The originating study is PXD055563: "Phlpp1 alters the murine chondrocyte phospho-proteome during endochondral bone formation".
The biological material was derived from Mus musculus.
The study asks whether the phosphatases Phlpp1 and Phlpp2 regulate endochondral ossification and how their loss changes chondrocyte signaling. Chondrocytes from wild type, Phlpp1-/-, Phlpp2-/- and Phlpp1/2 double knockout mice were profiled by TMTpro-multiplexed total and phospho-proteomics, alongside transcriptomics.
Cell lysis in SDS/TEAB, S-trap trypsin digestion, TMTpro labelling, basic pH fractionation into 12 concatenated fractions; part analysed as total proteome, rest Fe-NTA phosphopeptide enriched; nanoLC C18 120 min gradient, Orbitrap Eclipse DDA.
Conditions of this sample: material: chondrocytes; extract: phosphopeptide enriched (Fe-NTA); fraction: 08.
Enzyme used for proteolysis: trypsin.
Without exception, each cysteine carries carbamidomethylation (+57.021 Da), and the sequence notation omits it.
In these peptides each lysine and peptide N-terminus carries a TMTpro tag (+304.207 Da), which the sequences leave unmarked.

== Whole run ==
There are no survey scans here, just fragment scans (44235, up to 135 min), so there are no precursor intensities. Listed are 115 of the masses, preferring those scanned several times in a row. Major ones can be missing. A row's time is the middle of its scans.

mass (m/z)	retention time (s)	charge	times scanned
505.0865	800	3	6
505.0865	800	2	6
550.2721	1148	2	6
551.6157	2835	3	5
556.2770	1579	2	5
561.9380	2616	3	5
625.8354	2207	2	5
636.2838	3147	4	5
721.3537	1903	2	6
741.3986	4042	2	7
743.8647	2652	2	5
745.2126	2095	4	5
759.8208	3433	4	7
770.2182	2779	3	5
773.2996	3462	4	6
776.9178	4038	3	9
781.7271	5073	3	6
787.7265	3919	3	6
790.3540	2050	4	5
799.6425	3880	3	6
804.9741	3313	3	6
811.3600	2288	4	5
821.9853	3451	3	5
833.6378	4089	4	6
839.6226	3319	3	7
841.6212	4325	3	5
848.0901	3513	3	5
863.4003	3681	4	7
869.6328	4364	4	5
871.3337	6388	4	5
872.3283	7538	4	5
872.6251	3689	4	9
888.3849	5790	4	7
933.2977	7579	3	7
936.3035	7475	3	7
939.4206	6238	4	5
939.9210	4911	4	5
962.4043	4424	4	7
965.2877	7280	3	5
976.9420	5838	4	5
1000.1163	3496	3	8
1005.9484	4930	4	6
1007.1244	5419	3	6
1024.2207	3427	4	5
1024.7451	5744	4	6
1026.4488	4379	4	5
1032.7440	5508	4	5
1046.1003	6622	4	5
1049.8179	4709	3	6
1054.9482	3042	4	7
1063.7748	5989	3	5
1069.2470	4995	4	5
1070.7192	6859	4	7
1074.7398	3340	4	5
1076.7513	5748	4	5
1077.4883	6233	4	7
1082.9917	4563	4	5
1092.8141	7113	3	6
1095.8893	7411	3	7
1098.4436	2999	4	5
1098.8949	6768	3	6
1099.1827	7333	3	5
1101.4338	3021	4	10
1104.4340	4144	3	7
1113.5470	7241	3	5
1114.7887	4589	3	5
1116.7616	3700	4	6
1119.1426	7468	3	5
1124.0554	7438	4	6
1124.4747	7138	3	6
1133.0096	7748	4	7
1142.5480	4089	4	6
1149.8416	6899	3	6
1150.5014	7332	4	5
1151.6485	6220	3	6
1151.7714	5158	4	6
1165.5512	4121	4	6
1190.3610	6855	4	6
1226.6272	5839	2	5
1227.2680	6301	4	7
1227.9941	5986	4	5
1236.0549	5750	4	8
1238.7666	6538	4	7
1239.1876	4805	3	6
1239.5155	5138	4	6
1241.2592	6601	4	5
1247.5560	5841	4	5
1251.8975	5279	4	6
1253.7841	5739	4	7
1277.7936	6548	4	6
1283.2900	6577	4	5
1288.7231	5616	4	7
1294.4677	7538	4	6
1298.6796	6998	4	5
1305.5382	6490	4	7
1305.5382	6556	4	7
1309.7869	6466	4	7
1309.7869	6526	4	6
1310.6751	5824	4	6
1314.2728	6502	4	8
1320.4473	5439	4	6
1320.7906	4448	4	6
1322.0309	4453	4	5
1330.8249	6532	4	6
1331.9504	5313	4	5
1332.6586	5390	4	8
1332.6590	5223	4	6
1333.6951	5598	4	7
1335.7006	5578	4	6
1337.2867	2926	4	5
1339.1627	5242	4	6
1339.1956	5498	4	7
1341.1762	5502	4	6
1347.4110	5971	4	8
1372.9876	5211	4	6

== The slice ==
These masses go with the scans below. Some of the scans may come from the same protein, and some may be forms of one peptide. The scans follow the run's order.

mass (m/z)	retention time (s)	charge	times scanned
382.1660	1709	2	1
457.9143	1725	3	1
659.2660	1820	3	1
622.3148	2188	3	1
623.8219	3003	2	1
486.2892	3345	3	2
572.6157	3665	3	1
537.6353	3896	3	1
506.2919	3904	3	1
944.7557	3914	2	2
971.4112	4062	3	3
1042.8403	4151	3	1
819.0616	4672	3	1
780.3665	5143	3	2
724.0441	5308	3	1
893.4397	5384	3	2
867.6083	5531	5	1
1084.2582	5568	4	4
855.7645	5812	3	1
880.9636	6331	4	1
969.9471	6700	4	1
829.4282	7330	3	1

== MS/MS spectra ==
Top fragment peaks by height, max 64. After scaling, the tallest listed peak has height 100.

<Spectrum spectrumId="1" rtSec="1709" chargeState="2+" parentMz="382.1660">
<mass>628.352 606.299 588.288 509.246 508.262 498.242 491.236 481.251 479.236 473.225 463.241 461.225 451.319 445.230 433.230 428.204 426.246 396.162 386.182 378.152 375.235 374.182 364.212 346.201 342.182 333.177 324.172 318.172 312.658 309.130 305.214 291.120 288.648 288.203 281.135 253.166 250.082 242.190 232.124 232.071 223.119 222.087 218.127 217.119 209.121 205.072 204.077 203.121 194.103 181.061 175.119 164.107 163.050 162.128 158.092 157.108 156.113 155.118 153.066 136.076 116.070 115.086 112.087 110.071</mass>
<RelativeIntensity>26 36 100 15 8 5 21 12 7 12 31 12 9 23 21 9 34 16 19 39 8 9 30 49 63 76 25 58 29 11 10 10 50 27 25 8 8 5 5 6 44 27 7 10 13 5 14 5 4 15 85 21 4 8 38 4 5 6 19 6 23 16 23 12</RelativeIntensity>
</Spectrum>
Assignments: no assignments
Potential peptides: no confident match

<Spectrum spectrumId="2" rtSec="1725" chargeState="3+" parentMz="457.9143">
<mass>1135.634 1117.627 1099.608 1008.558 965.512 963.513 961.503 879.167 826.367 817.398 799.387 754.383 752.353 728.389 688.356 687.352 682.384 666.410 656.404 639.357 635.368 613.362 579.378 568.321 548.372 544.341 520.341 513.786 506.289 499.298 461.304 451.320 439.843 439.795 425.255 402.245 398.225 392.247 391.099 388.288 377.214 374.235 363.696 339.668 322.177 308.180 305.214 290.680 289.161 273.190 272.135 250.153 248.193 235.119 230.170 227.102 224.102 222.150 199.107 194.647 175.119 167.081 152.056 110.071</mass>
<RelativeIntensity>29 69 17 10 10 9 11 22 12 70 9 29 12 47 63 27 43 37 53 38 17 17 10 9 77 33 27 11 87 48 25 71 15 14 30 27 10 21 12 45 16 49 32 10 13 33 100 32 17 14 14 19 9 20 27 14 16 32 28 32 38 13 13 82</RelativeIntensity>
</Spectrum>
Assignments:
  305.214 whole tag
  506.289 b3
  110.071 immonium H
  548.372 y2
  451.320 y1
  363.696 b5-H3PO4^2+
  425.255 precursor-H3PO4^3+
  392.247 b1
  322.177 b4^2+
Potential peptides:
- SGGHT(+79.97)PK [80%]
Protein: B-cell CLL/lymphoma 9 protein (Bcl9, Q9D219), if the peptide is right

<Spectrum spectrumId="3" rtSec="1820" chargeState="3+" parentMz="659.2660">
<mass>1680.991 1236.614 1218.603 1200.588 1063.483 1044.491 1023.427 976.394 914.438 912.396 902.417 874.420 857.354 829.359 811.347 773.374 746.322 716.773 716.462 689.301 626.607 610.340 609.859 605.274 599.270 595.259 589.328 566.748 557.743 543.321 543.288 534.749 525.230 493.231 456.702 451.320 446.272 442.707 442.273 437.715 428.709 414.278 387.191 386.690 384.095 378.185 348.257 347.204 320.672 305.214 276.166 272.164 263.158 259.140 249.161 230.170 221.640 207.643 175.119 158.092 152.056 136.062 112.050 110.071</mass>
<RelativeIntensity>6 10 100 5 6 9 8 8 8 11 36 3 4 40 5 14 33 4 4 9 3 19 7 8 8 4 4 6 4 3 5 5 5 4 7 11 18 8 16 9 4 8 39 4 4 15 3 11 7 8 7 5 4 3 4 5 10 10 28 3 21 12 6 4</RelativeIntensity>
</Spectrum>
Assignments:
  829.359 y7-H3PO4
  387.191 b4^2+
  902.417 b5
  746.322 y6
  175.119 y1
  446.272 y4
  442.273 b1
  378.185 b4-H2O^2+
  773.374 b4
  347.204 y3
  221.640 b1^2+
  689.301 y5
  414.278 a1
  305.214 whole tag
  442.707 b5-H2O^2+
  976.394 y8-H3PO4
  276.166 y2
  320.672 b3-H2O^2+
  566.748 b7-H3PO4^2+
  272.164 b2^2+
  525.230 b6^2+
  110.071 immonium H
  595.259 b8-H3PO4^2+
  716.773 b9-H3PO4^2+
  263.158 b2-H2O^2+
  543.321 b2
  874.420 a5
  259.140 y2-NH3
  626.607 precursor-H3PO4^3+
  158.092 y1-NH3
Potential peptides:
- HTDDEM(+15.99)T(+79.97)GY(+79.97)VATR [99%]
Protein: Mitogen-activated protein kinase 14 (Mapk14, P47811)

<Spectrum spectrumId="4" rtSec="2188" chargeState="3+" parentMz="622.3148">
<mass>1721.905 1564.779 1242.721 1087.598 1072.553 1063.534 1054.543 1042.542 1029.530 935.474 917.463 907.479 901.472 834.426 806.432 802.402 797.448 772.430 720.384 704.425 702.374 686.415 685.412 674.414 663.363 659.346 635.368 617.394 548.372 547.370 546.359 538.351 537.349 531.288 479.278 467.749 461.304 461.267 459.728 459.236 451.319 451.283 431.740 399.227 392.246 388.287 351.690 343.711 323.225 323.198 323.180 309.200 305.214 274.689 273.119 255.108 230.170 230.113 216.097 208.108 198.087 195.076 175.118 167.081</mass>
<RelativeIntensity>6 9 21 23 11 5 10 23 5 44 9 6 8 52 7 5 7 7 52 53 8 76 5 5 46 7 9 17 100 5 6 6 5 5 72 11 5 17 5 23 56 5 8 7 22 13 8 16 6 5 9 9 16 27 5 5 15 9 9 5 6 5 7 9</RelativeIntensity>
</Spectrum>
Assignments:
  548.372 y2
  479.278 b2
  451.319 y1
  704.425 y4-H3PO4
  834.426 b6
  720.384 b5
  663.363 b4
  935.474 b7
  274.689 y2^2+
  392.246 b1
  617.394 y3-H3PO4
  461.267 b2-H2O
  305.214 whole tag
  917.463 b7-H2O
  230.113 int(TQ)
  309.200 y3-H3PO4^2+
  216.097 int(NT)
  635.368 a4
  702.374 b5-H2O
  806.432 a6
  198.087 int(NT-H2O)
  907.479 a7
  451.283 a2
  802.402 y4
  1063.534 b8
  255.108 int(GNT-H2O)
  273.119 int(GNT)
Potential peptides:
- SSPSGNTQSS(+79.97)PK [98%]
Protein: B-cell CLL/lymphoma 9 protein (Bcl9, Q9D219)

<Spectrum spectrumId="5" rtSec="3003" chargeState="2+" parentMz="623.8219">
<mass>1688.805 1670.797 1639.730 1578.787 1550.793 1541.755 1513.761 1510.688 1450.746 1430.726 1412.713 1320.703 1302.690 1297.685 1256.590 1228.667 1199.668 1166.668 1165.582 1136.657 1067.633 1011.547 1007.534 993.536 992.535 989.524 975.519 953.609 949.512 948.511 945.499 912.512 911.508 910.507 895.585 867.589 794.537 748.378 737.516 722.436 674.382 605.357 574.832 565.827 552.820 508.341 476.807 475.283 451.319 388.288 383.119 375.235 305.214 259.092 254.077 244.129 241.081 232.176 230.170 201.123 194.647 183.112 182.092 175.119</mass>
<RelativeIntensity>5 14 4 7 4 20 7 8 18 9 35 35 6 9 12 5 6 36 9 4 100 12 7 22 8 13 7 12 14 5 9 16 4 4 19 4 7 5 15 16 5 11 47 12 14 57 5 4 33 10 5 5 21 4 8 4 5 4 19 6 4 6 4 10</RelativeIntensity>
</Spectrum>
Assignments:
  574.832 precursor-H3PO4^2+
  305.214 whole tag
  175.119 y1
  375.235 y3
  674.382 y6
  475.283 b2-H3PO4
  244.129 y4-NH3^2+
Potential peptides:
- TS(+79.97)VAETVR [55%]
- T(+79.97)SVAETVR [35%]
Too few site-determining ions to place the modification firmly.
Protein: NAD-dependent protein deacetylase sirtuin-1 (Sirt1, Q923E4)

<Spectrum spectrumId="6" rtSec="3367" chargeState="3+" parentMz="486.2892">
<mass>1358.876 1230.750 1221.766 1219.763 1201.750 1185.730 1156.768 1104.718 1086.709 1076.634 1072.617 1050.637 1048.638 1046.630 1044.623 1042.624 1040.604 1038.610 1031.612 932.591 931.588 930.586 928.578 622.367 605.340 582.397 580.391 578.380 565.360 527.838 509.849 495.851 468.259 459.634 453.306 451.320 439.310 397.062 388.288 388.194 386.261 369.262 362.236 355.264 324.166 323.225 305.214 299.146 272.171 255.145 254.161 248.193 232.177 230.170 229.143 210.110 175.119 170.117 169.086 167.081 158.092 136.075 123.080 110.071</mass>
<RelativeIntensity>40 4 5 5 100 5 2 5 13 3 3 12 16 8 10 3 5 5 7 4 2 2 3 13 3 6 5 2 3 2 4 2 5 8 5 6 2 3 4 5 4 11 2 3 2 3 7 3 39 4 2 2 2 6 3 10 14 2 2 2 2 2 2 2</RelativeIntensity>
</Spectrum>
Assignments:
  272.171 y2
  175.119 y1
  622.367 y6-H3PO4
  369.262 b1^2+
  305.214 whole tag
  453.306 b3^2+
  255.145 y2-NH3
  509.849 b4^2+
  158.092 y1-NH3
  254.161 y2-H2O
Potential peptides:
- KPALS(+79.97)PR [85%]
Protein: Capping protein-inhibiting regulator of actin dynamics (Cracd, Q5PR69)

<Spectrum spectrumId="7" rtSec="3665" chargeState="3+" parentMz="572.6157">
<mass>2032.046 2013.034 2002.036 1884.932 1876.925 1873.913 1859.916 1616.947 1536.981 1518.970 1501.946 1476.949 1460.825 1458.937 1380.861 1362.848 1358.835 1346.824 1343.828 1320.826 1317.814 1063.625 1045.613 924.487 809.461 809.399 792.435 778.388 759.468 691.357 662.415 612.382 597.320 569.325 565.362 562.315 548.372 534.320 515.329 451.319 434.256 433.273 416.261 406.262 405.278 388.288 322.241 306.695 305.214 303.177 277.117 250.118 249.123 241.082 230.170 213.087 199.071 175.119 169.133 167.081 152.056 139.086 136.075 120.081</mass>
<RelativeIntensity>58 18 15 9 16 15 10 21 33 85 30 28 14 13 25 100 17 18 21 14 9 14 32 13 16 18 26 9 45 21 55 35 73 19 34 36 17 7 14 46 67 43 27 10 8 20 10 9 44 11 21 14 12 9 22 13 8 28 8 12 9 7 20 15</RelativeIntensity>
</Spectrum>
Assignments:
  597.320 b2
  434.256 b1
  305.214 whole tag
  612.382 y5
  175.119 y1
  416.261 y3
  136.075 immonium Y
  569.325 a2
  809.399 b4
  809.461 y7-H3PO4
  515.329 y4
  924.487 y8-H3PO4
  303.177 y2
  406.262 a1
  306.695 y5^2+
Potential peptides:
- EYPDQS(+79.97)PVLQR [99%]
Protein: Receptor-interacting serine/threonine-protein kinase 1 (Ripk1, Q60855)

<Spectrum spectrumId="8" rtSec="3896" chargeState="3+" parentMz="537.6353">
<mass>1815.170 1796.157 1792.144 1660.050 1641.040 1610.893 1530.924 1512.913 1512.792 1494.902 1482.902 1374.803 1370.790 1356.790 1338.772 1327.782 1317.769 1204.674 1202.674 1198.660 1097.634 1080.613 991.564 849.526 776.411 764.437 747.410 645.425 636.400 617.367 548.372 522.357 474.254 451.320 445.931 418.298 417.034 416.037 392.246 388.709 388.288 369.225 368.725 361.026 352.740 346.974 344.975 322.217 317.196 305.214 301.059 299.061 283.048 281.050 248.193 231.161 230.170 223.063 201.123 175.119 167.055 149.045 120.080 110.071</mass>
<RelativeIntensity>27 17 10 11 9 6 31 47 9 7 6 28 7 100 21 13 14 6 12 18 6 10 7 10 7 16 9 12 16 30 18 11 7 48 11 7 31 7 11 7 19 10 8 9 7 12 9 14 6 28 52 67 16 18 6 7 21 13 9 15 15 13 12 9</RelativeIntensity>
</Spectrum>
Assignments:
  451.320 y1
  617.367 b3-H3PO4
  305.214 whole tag
  636.400 y3
  764.437 b4-H3PO4
  120.080 immonium F
  522.357 y2
  231.161 b1^2+
  991.564 b6-H3PO4
  1610.893 precursor
Potential peptides:
- RSS(+79.97)FLNAK [55%]
- RS(+79.97)SFLNAK [30%]
Too few site-determining ions to place the modification firmly.
Protein: Rap guanine nucleotide exchange factor 2 (Rapgef2, Q8CHG7)

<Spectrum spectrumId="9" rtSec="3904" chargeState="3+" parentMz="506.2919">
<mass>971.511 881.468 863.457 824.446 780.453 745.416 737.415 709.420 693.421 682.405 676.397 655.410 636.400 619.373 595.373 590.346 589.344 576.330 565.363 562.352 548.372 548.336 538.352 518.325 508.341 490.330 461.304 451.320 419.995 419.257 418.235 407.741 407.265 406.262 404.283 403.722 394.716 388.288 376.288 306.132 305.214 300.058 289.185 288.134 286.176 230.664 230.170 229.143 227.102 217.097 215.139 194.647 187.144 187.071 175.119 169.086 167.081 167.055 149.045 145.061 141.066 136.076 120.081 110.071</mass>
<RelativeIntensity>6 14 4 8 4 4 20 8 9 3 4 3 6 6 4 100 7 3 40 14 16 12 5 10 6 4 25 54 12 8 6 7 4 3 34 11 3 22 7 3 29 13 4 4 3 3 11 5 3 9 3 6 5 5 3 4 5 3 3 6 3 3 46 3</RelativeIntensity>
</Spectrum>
Assignments:
  590.346 b3
  451.320 y1
  120.081 immonium F
  565.363 y2
  404.283 b1
  305.214 whole tag
  461.304 b2
  737.415 b4
  562.352 a3
  881.468 b6
  548.336 y2-NH3
  693.421 y4
  709.420 a4
  824.446 b5
  376.288 a1
  619.373 y3-NH3
  145.061 int(SG)
  636.400 y3
  187.071 int(GE)
  676.397 y4-NH3
  780.453 y5
  863.457 b6-H2O
Potential peptides:
- VGEFSGANK [99%]
Protein: Thioredoxin (Txn, P10639)

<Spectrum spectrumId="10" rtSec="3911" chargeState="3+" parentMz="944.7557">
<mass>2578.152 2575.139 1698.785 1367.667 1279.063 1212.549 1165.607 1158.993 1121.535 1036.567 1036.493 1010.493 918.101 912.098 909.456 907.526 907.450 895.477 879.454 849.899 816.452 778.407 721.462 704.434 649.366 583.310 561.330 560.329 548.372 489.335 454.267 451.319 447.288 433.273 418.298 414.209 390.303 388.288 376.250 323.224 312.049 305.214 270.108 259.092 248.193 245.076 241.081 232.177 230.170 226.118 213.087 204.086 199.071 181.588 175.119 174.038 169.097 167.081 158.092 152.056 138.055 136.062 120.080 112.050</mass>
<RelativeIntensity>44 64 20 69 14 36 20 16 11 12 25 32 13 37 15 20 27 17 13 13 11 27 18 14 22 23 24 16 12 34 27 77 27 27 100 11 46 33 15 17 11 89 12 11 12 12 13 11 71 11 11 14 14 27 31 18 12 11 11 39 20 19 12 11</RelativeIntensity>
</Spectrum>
Assignments:
  418.298 b1
  305.214 whole tag
  451.319 y1
  1367.667 y10
  390.303 a1
  912.098 precursor-H3PO4^3+
  489.335 b2
  454.267 y6^2+
  778.407 b4
  907.450 b5
  1036.493 b6
  583.310 y8^2+
  649.366 b3
  1698.785 y13-H3PO4
  907.526 y6
  1165.607 y8
  721.462 y4
  1158.993 y18-H3PO4^2+
  704.434 y4-NH3
  241.081 int(EE-H2O)
  849.899 y13-H3PO4^2+
  879.454 a5
  1036.567 y7
  120.080 immonium F
  245.076 int(DE)
  259.092 int(EE)
Potential peptides:
- IACEEEFS(+79.97)DSDEEGEGGRK [98%]
Protein: Histone deacetylase 1 (Hdac1, O09106)

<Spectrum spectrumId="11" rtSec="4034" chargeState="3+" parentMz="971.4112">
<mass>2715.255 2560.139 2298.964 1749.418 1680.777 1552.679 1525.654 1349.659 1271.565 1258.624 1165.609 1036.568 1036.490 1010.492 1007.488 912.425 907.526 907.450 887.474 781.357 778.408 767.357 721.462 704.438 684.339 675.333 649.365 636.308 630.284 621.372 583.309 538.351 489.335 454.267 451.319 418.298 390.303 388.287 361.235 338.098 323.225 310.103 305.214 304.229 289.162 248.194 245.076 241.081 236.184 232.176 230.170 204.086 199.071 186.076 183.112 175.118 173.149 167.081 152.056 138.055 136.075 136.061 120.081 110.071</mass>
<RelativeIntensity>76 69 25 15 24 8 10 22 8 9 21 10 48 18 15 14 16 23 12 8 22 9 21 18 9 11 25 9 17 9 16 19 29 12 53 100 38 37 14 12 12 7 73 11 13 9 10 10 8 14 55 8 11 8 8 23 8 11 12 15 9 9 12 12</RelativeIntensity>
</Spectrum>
Compared with scan 10, this peptide measures about 79.97 Da heavier. Shared peaks include that scan's b6, y1, y4, y6, y6^2+, y7, y8 and y8^2+.
Assignments:
  418.298 b1
  305.214 whole tag
  451.319 y1
  1036.490 b6
  390.303 a1
  489.335 b2
  649.365 b3
  907.450 b5
  778.408 b4
  1349.659 y10-H3PO4
  721.462 y4
  1165.609 y8
  704.438 y4-NH3
  907.526 y6
  583.309 y8^2+
  361.235 y4^2+
  120.081 immonium F
  454.267 y6^2+
  675.333 y10-H3PO4^2+
  1036.568 y7
  245.076 int(DE)
  621.372 a3
Potential peptides:
- IACEEEFS(+79.97)DS(+79.97)DEEGEGGRK [99%]
Protein: Histone deacetylase 1 (Hdac1, O09106)

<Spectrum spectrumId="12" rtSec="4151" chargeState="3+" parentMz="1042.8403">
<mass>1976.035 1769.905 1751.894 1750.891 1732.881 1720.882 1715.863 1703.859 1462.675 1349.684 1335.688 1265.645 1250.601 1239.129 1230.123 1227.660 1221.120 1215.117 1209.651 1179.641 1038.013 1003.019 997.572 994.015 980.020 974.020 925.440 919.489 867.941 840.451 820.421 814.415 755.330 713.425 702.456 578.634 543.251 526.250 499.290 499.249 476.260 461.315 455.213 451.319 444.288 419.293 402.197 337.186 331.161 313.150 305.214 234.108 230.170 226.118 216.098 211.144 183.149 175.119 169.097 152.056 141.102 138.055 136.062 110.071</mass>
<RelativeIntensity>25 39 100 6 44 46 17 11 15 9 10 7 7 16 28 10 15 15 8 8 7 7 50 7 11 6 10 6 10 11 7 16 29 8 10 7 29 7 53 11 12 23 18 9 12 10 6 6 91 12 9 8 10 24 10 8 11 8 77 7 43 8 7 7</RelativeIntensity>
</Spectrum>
Assignments:
  1751.894 b14-H3PO4
  331.161 y4
  169.097 int(AP)
  499.290 b7-H3PO4^2+
  997.572 b7-H3PO4
  141.102 int(AP-CO)
  543.251 int(PDSSR)
  1230.123 b21-H3PO4^2+
  226.118 int(PAG)
  461.315 b1
  455.213 int(PLED)
  313.150 y4-H2O
  183.149 int(PL-CO)
  499.249 y6
  925.440 b14^2+
  216.098 y3-H2O
  305.214 whole tag
  1349.684 b24-H3PO4^2+
  211.144 int(PL)
  713.425 b4-NH3
  1209.651 b9-H3PO4
  234.108 y3
  1003.019 b17-H3PO4^2+
  526.250 int(PLEDA)
  1265.645 b22-H3PO4^2+
  402.197 y5
  337.186 int(APAP)
Potential peptides:
- RPTAPST(+79.97)PDSSRPDPGVPLEDAPAPAGS [70%]
- RPTAPS(+79.97)TPDSSRPDPGVPLEDAPAPAGS [15%]
Too few site-determining ions to place the modification firmly.
Protein: Membralin (Tmem259, Q8CIV2)

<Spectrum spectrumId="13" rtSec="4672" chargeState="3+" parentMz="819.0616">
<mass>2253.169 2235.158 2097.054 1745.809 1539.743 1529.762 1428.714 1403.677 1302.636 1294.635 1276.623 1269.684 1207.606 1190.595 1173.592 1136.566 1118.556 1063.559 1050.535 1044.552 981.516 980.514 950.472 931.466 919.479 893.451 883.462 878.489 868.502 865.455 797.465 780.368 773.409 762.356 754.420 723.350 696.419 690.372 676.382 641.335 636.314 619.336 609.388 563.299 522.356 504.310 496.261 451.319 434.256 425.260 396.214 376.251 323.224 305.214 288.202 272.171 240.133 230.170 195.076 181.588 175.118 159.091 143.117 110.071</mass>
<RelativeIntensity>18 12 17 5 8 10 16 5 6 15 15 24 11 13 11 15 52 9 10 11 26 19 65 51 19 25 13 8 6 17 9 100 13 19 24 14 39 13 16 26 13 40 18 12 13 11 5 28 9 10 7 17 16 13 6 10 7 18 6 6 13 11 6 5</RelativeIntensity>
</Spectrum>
Assignments:
  780.368 b5
  950.472 b7
  641.335 y5
  893.451 b6
  754.420 y6
  762.356 b5-H2O
  980.514 y8
  865.455 y7-H2O
  1294.635 y12-H3PO4
  1136.566 y10-H3PO4
  723.350 b4
  305.214 whole tag
  175.118 y1
  883.462 y7
  636.314 b3
  1207.606 y11-H3PO4
  425.260 y3
  1063.559 b8
  288.202 y2
  110.071 immonium H
Potential peptides:
- SEDSGIGLSASS(+79.97)PELSEHLR [80%]
- SEDSGIGLSAS(+79.97)SPELSEHLR [15%]
Too few site-determining ions to place the modification firmly.
Protein: Protein DOP1B (Dop1b, Q3UHQ6)

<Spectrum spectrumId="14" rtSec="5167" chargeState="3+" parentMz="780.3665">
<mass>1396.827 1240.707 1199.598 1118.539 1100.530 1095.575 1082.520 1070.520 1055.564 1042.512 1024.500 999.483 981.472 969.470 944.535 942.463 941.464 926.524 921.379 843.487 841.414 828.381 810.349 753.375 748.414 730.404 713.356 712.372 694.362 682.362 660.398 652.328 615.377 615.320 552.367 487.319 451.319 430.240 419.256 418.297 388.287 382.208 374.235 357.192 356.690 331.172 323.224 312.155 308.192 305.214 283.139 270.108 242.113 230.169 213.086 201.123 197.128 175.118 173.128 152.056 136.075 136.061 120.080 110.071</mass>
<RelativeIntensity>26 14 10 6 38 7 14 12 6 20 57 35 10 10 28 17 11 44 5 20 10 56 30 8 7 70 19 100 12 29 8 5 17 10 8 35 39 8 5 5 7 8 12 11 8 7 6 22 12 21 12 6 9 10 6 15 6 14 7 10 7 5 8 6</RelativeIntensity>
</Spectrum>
Assignments:
  712.372 y7-H3PO4
  730.404 b4-H3PO4
  1024.500 b6-H2O
  828.381 b4
  1100.530 y11-H3PO4
  487.319 b2-H3PO4
  999.483 y10-H3PO4
  810.349 y7
  944.535 b6-H3PO4
  305.214 whole tag
  843.487 b5-H3PO4
  1042.512 b6
  713.356 b3
  615.377 b3-H3PO4
  942.463 y9-H3PO4
  201.123 int(TV)
  175.118 y1
  283.139 int(PGQ)
  941.464 b5
  1199.598 y12-H3PO4
  841.414 y8-H3PO4
  615.320 y6-H3PO4
  356.690 y7-H3PO4^2+
  430.240 y4-H3PO4
  382.208 int(PGQV)
  331.172 y3-H3PO4
  173.128 int(TV-CO)
  921.379 y8-H2O
Potential peptides:
- S(+79.97)IQDLTVTGTEPGQVS(+79.97)SR [95%]
Protein: Mitogen-activated protein kinase kinase kinase 7 (Map3k7, Q62073)

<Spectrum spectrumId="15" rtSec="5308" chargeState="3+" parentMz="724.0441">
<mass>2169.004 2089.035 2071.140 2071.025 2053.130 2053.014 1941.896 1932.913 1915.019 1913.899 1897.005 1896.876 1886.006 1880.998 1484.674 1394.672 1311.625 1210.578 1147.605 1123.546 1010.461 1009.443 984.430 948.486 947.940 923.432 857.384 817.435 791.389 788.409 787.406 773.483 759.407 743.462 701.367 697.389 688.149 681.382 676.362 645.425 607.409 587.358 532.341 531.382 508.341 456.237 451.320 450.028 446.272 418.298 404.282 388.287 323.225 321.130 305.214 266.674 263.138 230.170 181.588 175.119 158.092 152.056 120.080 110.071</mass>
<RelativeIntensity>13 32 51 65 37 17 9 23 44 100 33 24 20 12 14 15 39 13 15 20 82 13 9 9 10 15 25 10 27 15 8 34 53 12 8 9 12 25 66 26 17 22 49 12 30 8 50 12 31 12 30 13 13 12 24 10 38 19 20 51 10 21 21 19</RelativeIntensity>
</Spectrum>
Assignments:
  175.119 y1
  532.341 b2
  773.483 b4
  404.282 b1
  645.425 b3
  305.214 whole tag
  158.092 y1-NH3
  701.367 y6-H3PO4
Potential peptides:
- VQIQLENLESS(+79.97)VRDR [45%]
- VQIQLENLES(+79.97)SVRDR [40%]
Too few site-determining ions to place the modification firmly.
Protein: Plexin-B1 (Plxnb1, Q8CJH3)

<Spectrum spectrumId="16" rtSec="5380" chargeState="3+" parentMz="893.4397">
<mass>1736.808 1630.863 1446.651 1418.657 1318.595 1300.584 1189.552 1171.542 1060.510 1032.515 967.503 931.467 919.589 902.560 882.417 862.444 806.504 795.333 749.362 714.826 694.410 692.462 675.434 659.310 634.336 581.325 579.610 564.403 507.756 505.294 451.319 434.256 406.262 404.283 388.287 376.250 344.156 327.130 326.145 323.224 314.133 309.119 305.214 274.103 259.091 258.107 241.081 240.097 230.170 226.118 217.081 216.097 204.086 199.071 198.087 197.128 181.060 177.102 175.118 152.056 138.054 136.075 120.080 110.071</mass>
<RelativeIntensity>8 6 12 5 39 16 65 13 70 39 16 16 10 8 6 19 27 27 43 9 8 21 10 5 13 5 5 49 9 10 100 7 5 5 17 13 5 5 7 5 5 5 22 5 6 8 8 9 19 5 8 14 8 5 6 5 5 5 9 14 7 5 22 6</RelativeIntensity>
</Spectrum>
Assignments:
  451.319 y1
  1060.510 b7-H3PO4
  1189.552 b8-H3PO4
  564.403 y2
  749.362 b4
  1318.595 b9-H3PO4
  806.504 y4
  305.214 whole tag
  692.462 y3
  862.444 b5
  931.467 b6-H3PO4
  216.097 int(QS)
  634.336 b3
  376.250 b1
  1446.651 b10-H3PO4
  919.589 y5
  675.434 y3-NH3
  505.294 b2
  240.097 int(EQ-H2O)
  241.081 int(EE-H2O)
  258.107 int(EQ)
  902.560 y5-NH3
  326.145 int(QSQ-H2O)
  259.091 int(EE)
  198.087 int(QS-H2O)
  344.156 int(QSQ)
Potential peptides:
- AEEDLS(+79.97)EEEQSQLNQLK [99%]
Protein: Nitric oxide-associated protein 1 (Noa1, Q9JJG9)

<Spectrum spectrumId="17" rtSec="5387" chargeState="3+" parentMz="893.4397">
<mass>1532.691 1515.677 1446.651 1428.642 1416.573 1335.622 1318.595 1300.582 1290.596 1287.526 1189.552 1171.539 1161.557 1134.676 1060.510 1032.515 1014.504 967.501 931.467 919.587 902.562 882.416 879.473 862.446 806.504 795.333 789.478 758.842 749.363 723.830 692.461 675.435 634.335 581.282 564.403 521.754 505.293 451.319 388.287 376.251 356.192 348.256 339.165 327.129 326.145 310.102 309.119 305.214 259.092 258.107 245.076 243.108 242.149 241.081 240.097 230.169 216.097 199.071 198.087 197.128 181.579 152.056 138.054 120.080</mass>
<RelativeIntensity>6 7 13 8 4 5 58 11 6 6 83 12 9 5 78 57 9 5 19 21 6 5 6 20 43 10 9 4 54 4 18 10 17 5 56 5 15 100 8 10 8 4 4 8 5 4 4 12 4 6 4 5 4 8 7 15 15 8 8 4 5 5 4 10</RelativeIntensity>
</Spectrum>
Same precursor as scan 16 and at about the same time. Recurring here: that scan's b3, b4, b5, y1, y2, y3, y4 and y5.
Assignments:
  451.319 y1
  1189.552 b8-H3PO4
  1060.510 b7-H3PO4
  1318.595 b9-H3PO4
  564.403 y2
  749.363 b4
  806.504 y4
  919.587 y5
  862.446 b5
  931.467 b6-H3PO4
  692.461 y3
  634.335 b3
  505.293 b2
  216.097 int(QS)
  1446.651 b10-H3PO4
  305.214 whole tag
  376.251 b1
  675.435 y3-NH3
  789.478 y4-NH3
  241.081 int(EE-H2O)
  356.192 int(QLN)
  198.087 int(QS-H2O)
  240.097 int(EQ-H2O)
  1287.526 b8
  902.562 y5-NH3
  258.107 int(EQ)
  1134.676 y7
  243.108 int(NQ)
  259.092 int(EE)
  245.076 int(ED)
  1416.573 b9
  242.149 int(QL)
  348.256 a1
Potential peptides:
- AEEDLS(+79.97)EEEQSQLNQLK [99%]
Protein: Nitric oxide-associated protein 1 (Noa1, Q9JJG9)

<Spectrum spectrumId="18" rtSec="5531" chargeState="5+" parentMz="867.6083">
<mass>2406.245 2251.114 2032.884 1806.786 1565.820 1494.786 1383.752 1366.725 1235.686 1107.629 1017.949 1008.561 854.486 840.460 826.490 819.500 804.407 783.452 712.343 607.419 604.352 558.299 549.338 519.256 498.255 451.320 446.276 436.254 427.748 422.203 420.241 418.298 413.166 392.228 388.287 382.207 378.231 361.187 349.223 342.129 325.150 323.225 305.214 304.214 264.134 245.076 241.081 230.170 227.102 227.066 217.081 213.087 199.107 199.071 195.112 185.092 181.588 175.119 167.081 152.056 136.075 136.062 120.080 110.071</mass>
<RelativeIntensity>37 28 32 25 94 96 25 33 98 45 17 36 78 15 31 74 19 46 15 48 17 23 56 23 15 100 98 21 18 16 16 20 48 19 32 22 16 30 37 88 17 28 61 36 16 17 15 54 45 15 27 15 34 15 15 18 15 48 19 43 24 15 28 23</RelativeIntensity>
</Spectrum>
Assignments:
  1235.686 b9
  1494.786 b11
  1565.820 b12
  342.129 int(PED)
  854.486 b5
  819.500 y4
  305.214 whole tag
  549.338 b2
  607.419 y2
  175.119 y1
  413.166 int(PEDA)
  783.452 b4
  1107.629 b8
  227.102 int(PE)
  304.214 y2^2+
  1008.561 b7
  199.107 int(PE-CO)
  1366.725 b10
  2032.884 y15-H3PO4
  826.490 a5
  217.081 int(ED-CO)
  1806.786 b30^2+
  110.071 immonium H
  382.207 int(PGVQ)
  436.254 b1
  392.228 b4^2+
  427.748 b5^2+
  185.092 int(DP-CO)
  245.076 int(ED)
  227.066 int(ED-H2O)
  213.087 int(DP)
Potential peptides:
- MLPHAPGVQMQAIPEDAIPEES(+79.97)GDEDEEDPDKR [90%]
Protein: Histone deacetylase 1 (Hdac1, O09106)

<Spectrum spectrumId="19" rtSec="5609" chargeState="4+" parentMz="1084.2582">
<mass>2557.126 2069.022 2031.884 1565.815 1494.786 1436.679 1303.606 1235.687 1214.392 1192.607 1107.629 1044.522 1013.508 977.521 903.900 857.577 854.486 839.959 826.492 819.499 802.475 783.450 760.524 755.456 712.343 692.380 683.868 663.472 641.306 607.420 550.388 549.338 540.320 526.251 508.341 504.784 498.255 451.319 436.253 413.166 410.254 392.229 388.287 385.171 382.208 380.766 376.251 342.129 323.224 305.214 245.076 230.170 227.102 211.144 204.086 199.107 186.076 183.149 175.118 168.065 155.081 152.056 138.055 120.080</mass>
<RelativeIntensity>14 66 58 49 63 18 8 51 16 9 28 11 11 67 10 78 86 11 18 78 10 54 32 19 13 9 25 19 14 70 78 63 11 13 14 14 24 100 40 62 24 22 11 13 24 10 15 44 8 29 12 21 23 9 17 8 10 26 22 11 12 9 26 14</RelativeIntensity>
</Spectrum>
The same neutral mass as scan 18, in a different charge state. Recurring here: that scan's b5, b8, b9, b11, b12, y1, y2 and y4.
Assignments:
  854.486 b5
  819.499 y4
  607.420 y2
  549.338 b2
  1494.786 b11
  413.166 int(PEDA)
  783.450 b4
  1235.687 b9
  1565.815 b12
  342.129 int(PED)
  436.253 b1
  305.214 whole tag
  1107.629 b8
  183.149 int(LP-CO)
  683.868 b10^2+
  410.254 y4^2+
  382.208 int(PGVQ)
  227.102 int(PE)
  392.229 b4^2+
  175.118 y1
  755.456 a4
  1436.679 y9
  826.492 a5
  504.784 b7^2+
  641.306 int(PGVQMQ)
  526.251 int(PEDAI)
  155.081 int(PG)
  245.076 int(ED)
  839.959 b13^2+
  903.900 y13-H3PO4^2+
  802.475 y4-NH3
  1192.607 y7
  211.144 int(LP)
  199.107 int(PE-CO)
Potential peptides:
- MLPHAPGVQMQAIPEDAIPEES(+79.97)GDEDEEDPDKR [99%]
Protein: Histone deacetylase 1 (Hdac1, O09106)

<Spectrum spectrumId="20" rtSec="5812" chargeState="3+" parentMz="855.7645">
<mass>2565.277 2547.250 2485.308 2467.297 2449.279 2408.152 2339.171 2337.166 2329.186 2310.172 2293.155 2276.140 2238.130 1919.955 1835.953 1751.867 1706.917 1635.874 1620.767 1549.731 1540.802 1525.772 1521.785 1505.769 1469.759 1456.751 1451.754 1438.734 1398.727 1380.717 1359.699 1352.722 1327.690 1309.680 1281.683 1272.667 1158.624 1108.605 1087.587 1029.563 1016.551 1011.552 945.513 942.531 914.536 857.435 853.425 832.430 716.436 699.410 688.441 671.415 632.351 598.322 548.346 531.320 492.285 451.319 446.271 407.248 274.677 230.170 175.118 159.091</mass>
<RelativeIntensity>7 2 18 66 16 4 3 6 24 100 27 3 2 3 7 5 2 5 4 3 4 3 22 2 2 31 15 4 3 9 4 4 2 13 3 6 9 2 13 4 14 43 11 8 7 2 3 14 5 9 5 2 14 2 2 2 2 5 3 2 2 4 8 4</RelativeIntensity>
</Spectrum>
Assignments:
  1011.552 b7-H3PO4
  1456.751 y14
  1451.754 b12-H3PO4
  832.430 y7
  1016.551 y9
  632.351 y5
  1087.587 y10
  1309.680 b10-H3PO4
  945.513 y8
  699.410 b4-NH3
  1158.624 y11
  1380.717 b11-H3PO4
  175.118 y1
  942.531 b6
  2565.277 precursor
  1835.953 b16-H3PO4
  914.536 a6
  1272.667 y12
  688.441 a4
  716.436 b4
  1751.867 y17-H3PO4
  1635.874 b14-H3PO4
  1620.767 b13
  1359.699 y13
  1438.734 y14-H2O
  159.091 immonium W
  1525.772 y15-H3PO4
  1919.955 y19-H3PO4
  446.271 y4
  1549.731 b12
  531.320 b2-NH3
  1706.917 b15-H3PO4
  274.677 b2^2+
  598.322 b9-H3PO4^2+
  1108.605 b8-H3PO4
  548.346 b2
  407.248 b5^2+
Potential peptides:
- SRPAPES(+79.97)PSNAAALAEWASIR [95%]
Protein: Capping protein-inhibiting regulator of actin dynamics (Cracd, Q5PR69)

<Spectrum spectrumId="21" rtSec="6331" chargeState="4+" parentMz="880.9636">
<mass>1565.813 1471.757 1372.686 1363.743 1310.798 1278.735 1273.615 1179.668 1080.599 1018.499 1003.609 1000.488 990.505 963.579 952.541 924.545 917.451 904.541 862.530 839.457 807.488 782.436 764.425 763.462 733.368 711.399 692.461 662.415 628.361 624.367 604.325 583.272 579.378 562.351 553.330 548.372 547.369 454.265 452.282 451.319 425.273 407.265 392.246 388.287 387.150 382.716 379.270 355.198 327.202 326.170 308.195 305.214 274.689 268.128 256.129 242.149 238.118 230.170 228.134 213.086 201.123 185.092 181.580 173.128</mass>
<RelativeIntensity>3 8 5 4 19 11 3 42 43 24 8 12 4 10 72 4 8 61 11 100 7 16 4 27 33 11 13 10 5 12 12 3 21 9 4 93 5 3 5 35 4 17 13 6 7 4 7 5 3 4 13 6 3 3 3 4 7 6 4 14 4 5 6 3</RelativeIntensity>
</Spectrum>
Assignments:
  904.541 y5
  451.319 y1
  733.368 b4
  1018.499 b7
  579.378 y2
  1310.798 y9
  407.265 int(PPIV)
  392.246 b1
  308.195 int(PPI)
  692.461 y3
  1000.488 b7-H2O
  604.325 b3
  562.351 y2-NH3
  1471.757 b12
  917.451 b6
  1003.609 y6
  238.118 int(TPG-H2O)
  807.488 y4
  305.214 whole tag
  1372.686 b11
  355.198 int(PGTV)
  326.170 int(PDI)
  990.505 a7
  454.265 int(PGTVV)
  256.129 int(TPG)
  1273.615 b10
Potential peptides:
- SPDEPSTPGTVVSS(+79.97)PSISTPPIVPDIQK [50%]
- SPDEPSTPGTVVSSPSIST(+79.97)PPIVPDIQK [20%]
- SPDEPSTPGTVVSSPSIS(+79.97)TPPIVPDIQK [10%]
- SPDEPSTPGTVVSSPS(+79.97)ISTPPIVPDIQK [10%]
Too few site-determining ions to place the modification firmly.
Protein: Pre-mRNA cleavage complex 2 protein Pcf11 (Pcf11, G3X9Z4)

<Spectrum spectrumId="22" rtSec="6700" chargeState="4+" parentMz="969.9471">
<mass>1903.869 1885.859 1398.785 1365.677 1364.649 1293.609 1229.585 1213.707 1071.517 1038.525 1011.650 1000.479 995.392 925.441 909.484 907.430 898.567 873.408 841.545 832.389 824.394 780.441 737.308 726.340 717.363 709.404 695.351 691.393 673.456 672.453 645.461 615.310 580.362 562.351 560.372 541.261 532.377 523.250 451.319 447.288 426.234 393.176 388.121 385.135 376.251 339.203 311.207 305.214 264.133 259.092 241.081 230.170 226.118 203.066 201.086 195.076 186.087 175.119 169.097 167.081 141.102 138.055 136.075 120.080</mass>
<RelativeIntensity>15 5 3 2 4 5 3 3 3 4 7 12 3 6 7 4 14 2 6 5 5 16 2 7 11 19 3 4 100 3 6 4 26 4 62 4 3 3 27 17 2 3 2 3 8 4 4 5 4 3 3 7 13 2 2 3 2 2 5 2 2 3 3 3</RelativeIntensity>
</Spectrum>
Assignments:
  673.456 b4
  560.372 b3
  451.319 y1
  580.362 y2
  709.404 y3
  447.288 b2
  780.441 y4
  1903.869 y15-H3PO4
  898.567 b7
  226.118 int(PAG)
  376.251 b1
  909.484 y5
  1011.650 b8
  841.545 b6
  645.461 a4
  1293.609 y9-H3PO4
  305.214 whole tag
  169.097 int(PA)
  1038.525 y6
  1364.649 y10-H3PO4
  339.203 int(IPAG)
  562.351 y2-H2O
  691.393 y3-H2O
  541.261 int(PAGLSD)
  1398.785 b12
  120.080 immonium F
  259.092 int(EE)
  532.377 a3
  241.081 int(EE-H2O)
  1213.707 b10
  136.075 immonium Y
  426.234 int(PAGLS)
  201.086 int(EA)
  141.102 int(PA-CO)
  203.066 int(SD)
  186.087 int(GQ)
Potential peptides:
- AALIPAGLSDGQFYS(+79.97)PPESEAGS(+79.97)EEEAEEK [80%]
- AALIPAGLSDGQFY(+79.97)SPPESEAGS(+79.97)EEEAEEK [10%]
- AALIPAGLSDGQFYSPPES(+79.97)EAGS(+79.97)EEEAEEK [5%]
Too few site-determining ions to place the modification firmly.
Protein: STARD3 N-terminal-like protein (Stard3nl, Q9DCI3)

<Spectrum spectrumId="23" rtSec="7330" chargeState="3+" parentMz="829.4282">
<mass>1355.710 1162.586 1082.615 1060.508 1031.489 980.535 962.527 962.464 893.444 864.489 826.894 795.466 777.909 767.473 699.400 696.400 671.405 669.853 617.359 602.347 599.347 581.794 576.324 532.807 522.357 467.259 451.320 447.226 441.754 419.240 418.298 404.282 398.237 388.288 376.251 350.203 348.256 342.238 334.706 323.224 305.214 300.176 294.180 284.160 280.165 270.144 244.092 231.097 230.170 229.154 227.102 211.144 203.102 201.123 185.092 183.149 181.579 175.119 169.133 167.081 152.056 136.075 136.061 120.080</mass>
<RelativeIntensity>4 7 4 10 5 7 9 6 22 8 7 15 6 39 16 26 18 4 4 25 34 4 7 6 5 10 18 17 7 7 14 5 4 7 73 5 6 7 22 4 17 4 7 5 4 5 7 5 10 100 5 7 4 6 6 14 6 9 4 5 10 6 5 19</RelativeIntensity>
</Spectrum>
Assignments: no assignments
Potential peptides: no confident match

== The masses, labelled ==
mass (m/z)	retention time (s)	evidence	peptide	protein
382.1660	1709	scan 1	unlabelled	-
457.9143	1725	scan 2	SGGHT(+79.97)PK (uncertain)	Bcl9, if the peptide is right
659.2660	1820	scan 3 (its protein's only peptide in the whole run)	HTDDEM(+15.99)T(+79.97)GY(+79.97)VATR	Mapk14 (rests on one peptide)
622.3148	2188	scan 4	SSPSGNTQSS(+79.97)PK	Bcl9
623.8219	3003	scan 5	TS(+79.97)VAETVR (site uncertain)	Sirt1
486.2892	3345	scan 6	KPALS(+79.97)PR	Cracd
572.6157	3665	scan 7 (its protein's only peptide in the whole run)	EYPDQS(+79.97)PVLQR	Ripk1 (rests on one peptide)
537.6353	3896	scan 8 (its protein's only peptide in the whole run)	RSS(+79.97)FLNAK (site uncertain)	Rapgef2 (rests on one peptide)
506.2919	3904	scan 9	VGEFSGANK	Txn
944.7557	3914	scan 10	IACEEEFS(+79.97)DSDEEGEGGRK	Hdac1
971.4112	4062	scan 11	IACEEEFS(+79.97)DS(+79.97)DEEGEGGRK	Hdac1
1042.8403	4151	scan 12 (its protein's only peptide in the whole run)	RPTAPST(+79.97)PDSSRPDPGVPLEDAPAPAGS (site uncertain)	Tmem259 (rests on one peptide)
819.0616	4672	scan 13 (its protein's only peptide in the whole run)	SEDSGIGLSASS(+79.97)PELSEHLR (site uncertain)	Dop1b (rests on one peptide)
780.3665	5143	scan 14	S(+79.97)IQDLTVTGTEPGQVS(+79.97)SR	Map3k7
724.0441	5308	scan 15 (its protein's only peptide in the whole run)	VQIQLENLESS(+79.97)VRDR (site uncertain)	Plxnb1 (rests on one peptide)
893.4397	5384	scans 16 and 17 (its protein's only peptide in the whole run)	AEEDLS(+79.97)EEEQSQLNQLK	Noa1 (rests on one peptide)
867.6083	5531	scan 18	MLPHAPGVQMQAIPEDAIPEES(+79.97)GDEDEEDPDKR	Hdac1
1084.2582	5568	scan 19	MLPHAPGVQMQAIPEDAIPEES(+79.97)GDEDEEDPDKR	Hdac1
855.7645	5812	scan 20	SRPAPES(+79.97)PSNAAALAEWASIR	Cracd
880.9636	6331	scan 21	SPDEPSTPGTVVSS(+79.97)PSISTPPIVPDIQK (site uncertain)	Pcf11
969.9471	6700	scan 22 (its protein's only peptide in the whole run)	AALIPAGLSDGQFYS(+79.97)PPESEAGS(+79.97)EEEAEEK (site uncertain)	Stard3nl (rests on one peptide)
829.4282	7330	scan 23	unlabelled	-

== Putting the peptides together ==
- Scans 6 and 20: 2 peptides of Capping protein-inhibiting regulator of actin dynamics (Cracd, Q5PR69). These scans cover residues 724-744 and 972-978 of its 1291 residues.
- Scans 10, 11, 18 and 19: 2 peptides of Histone deacetylase 1 (Hdac1, O09106). These scans cover residues 372-404 and 414-432 of its 482 residues.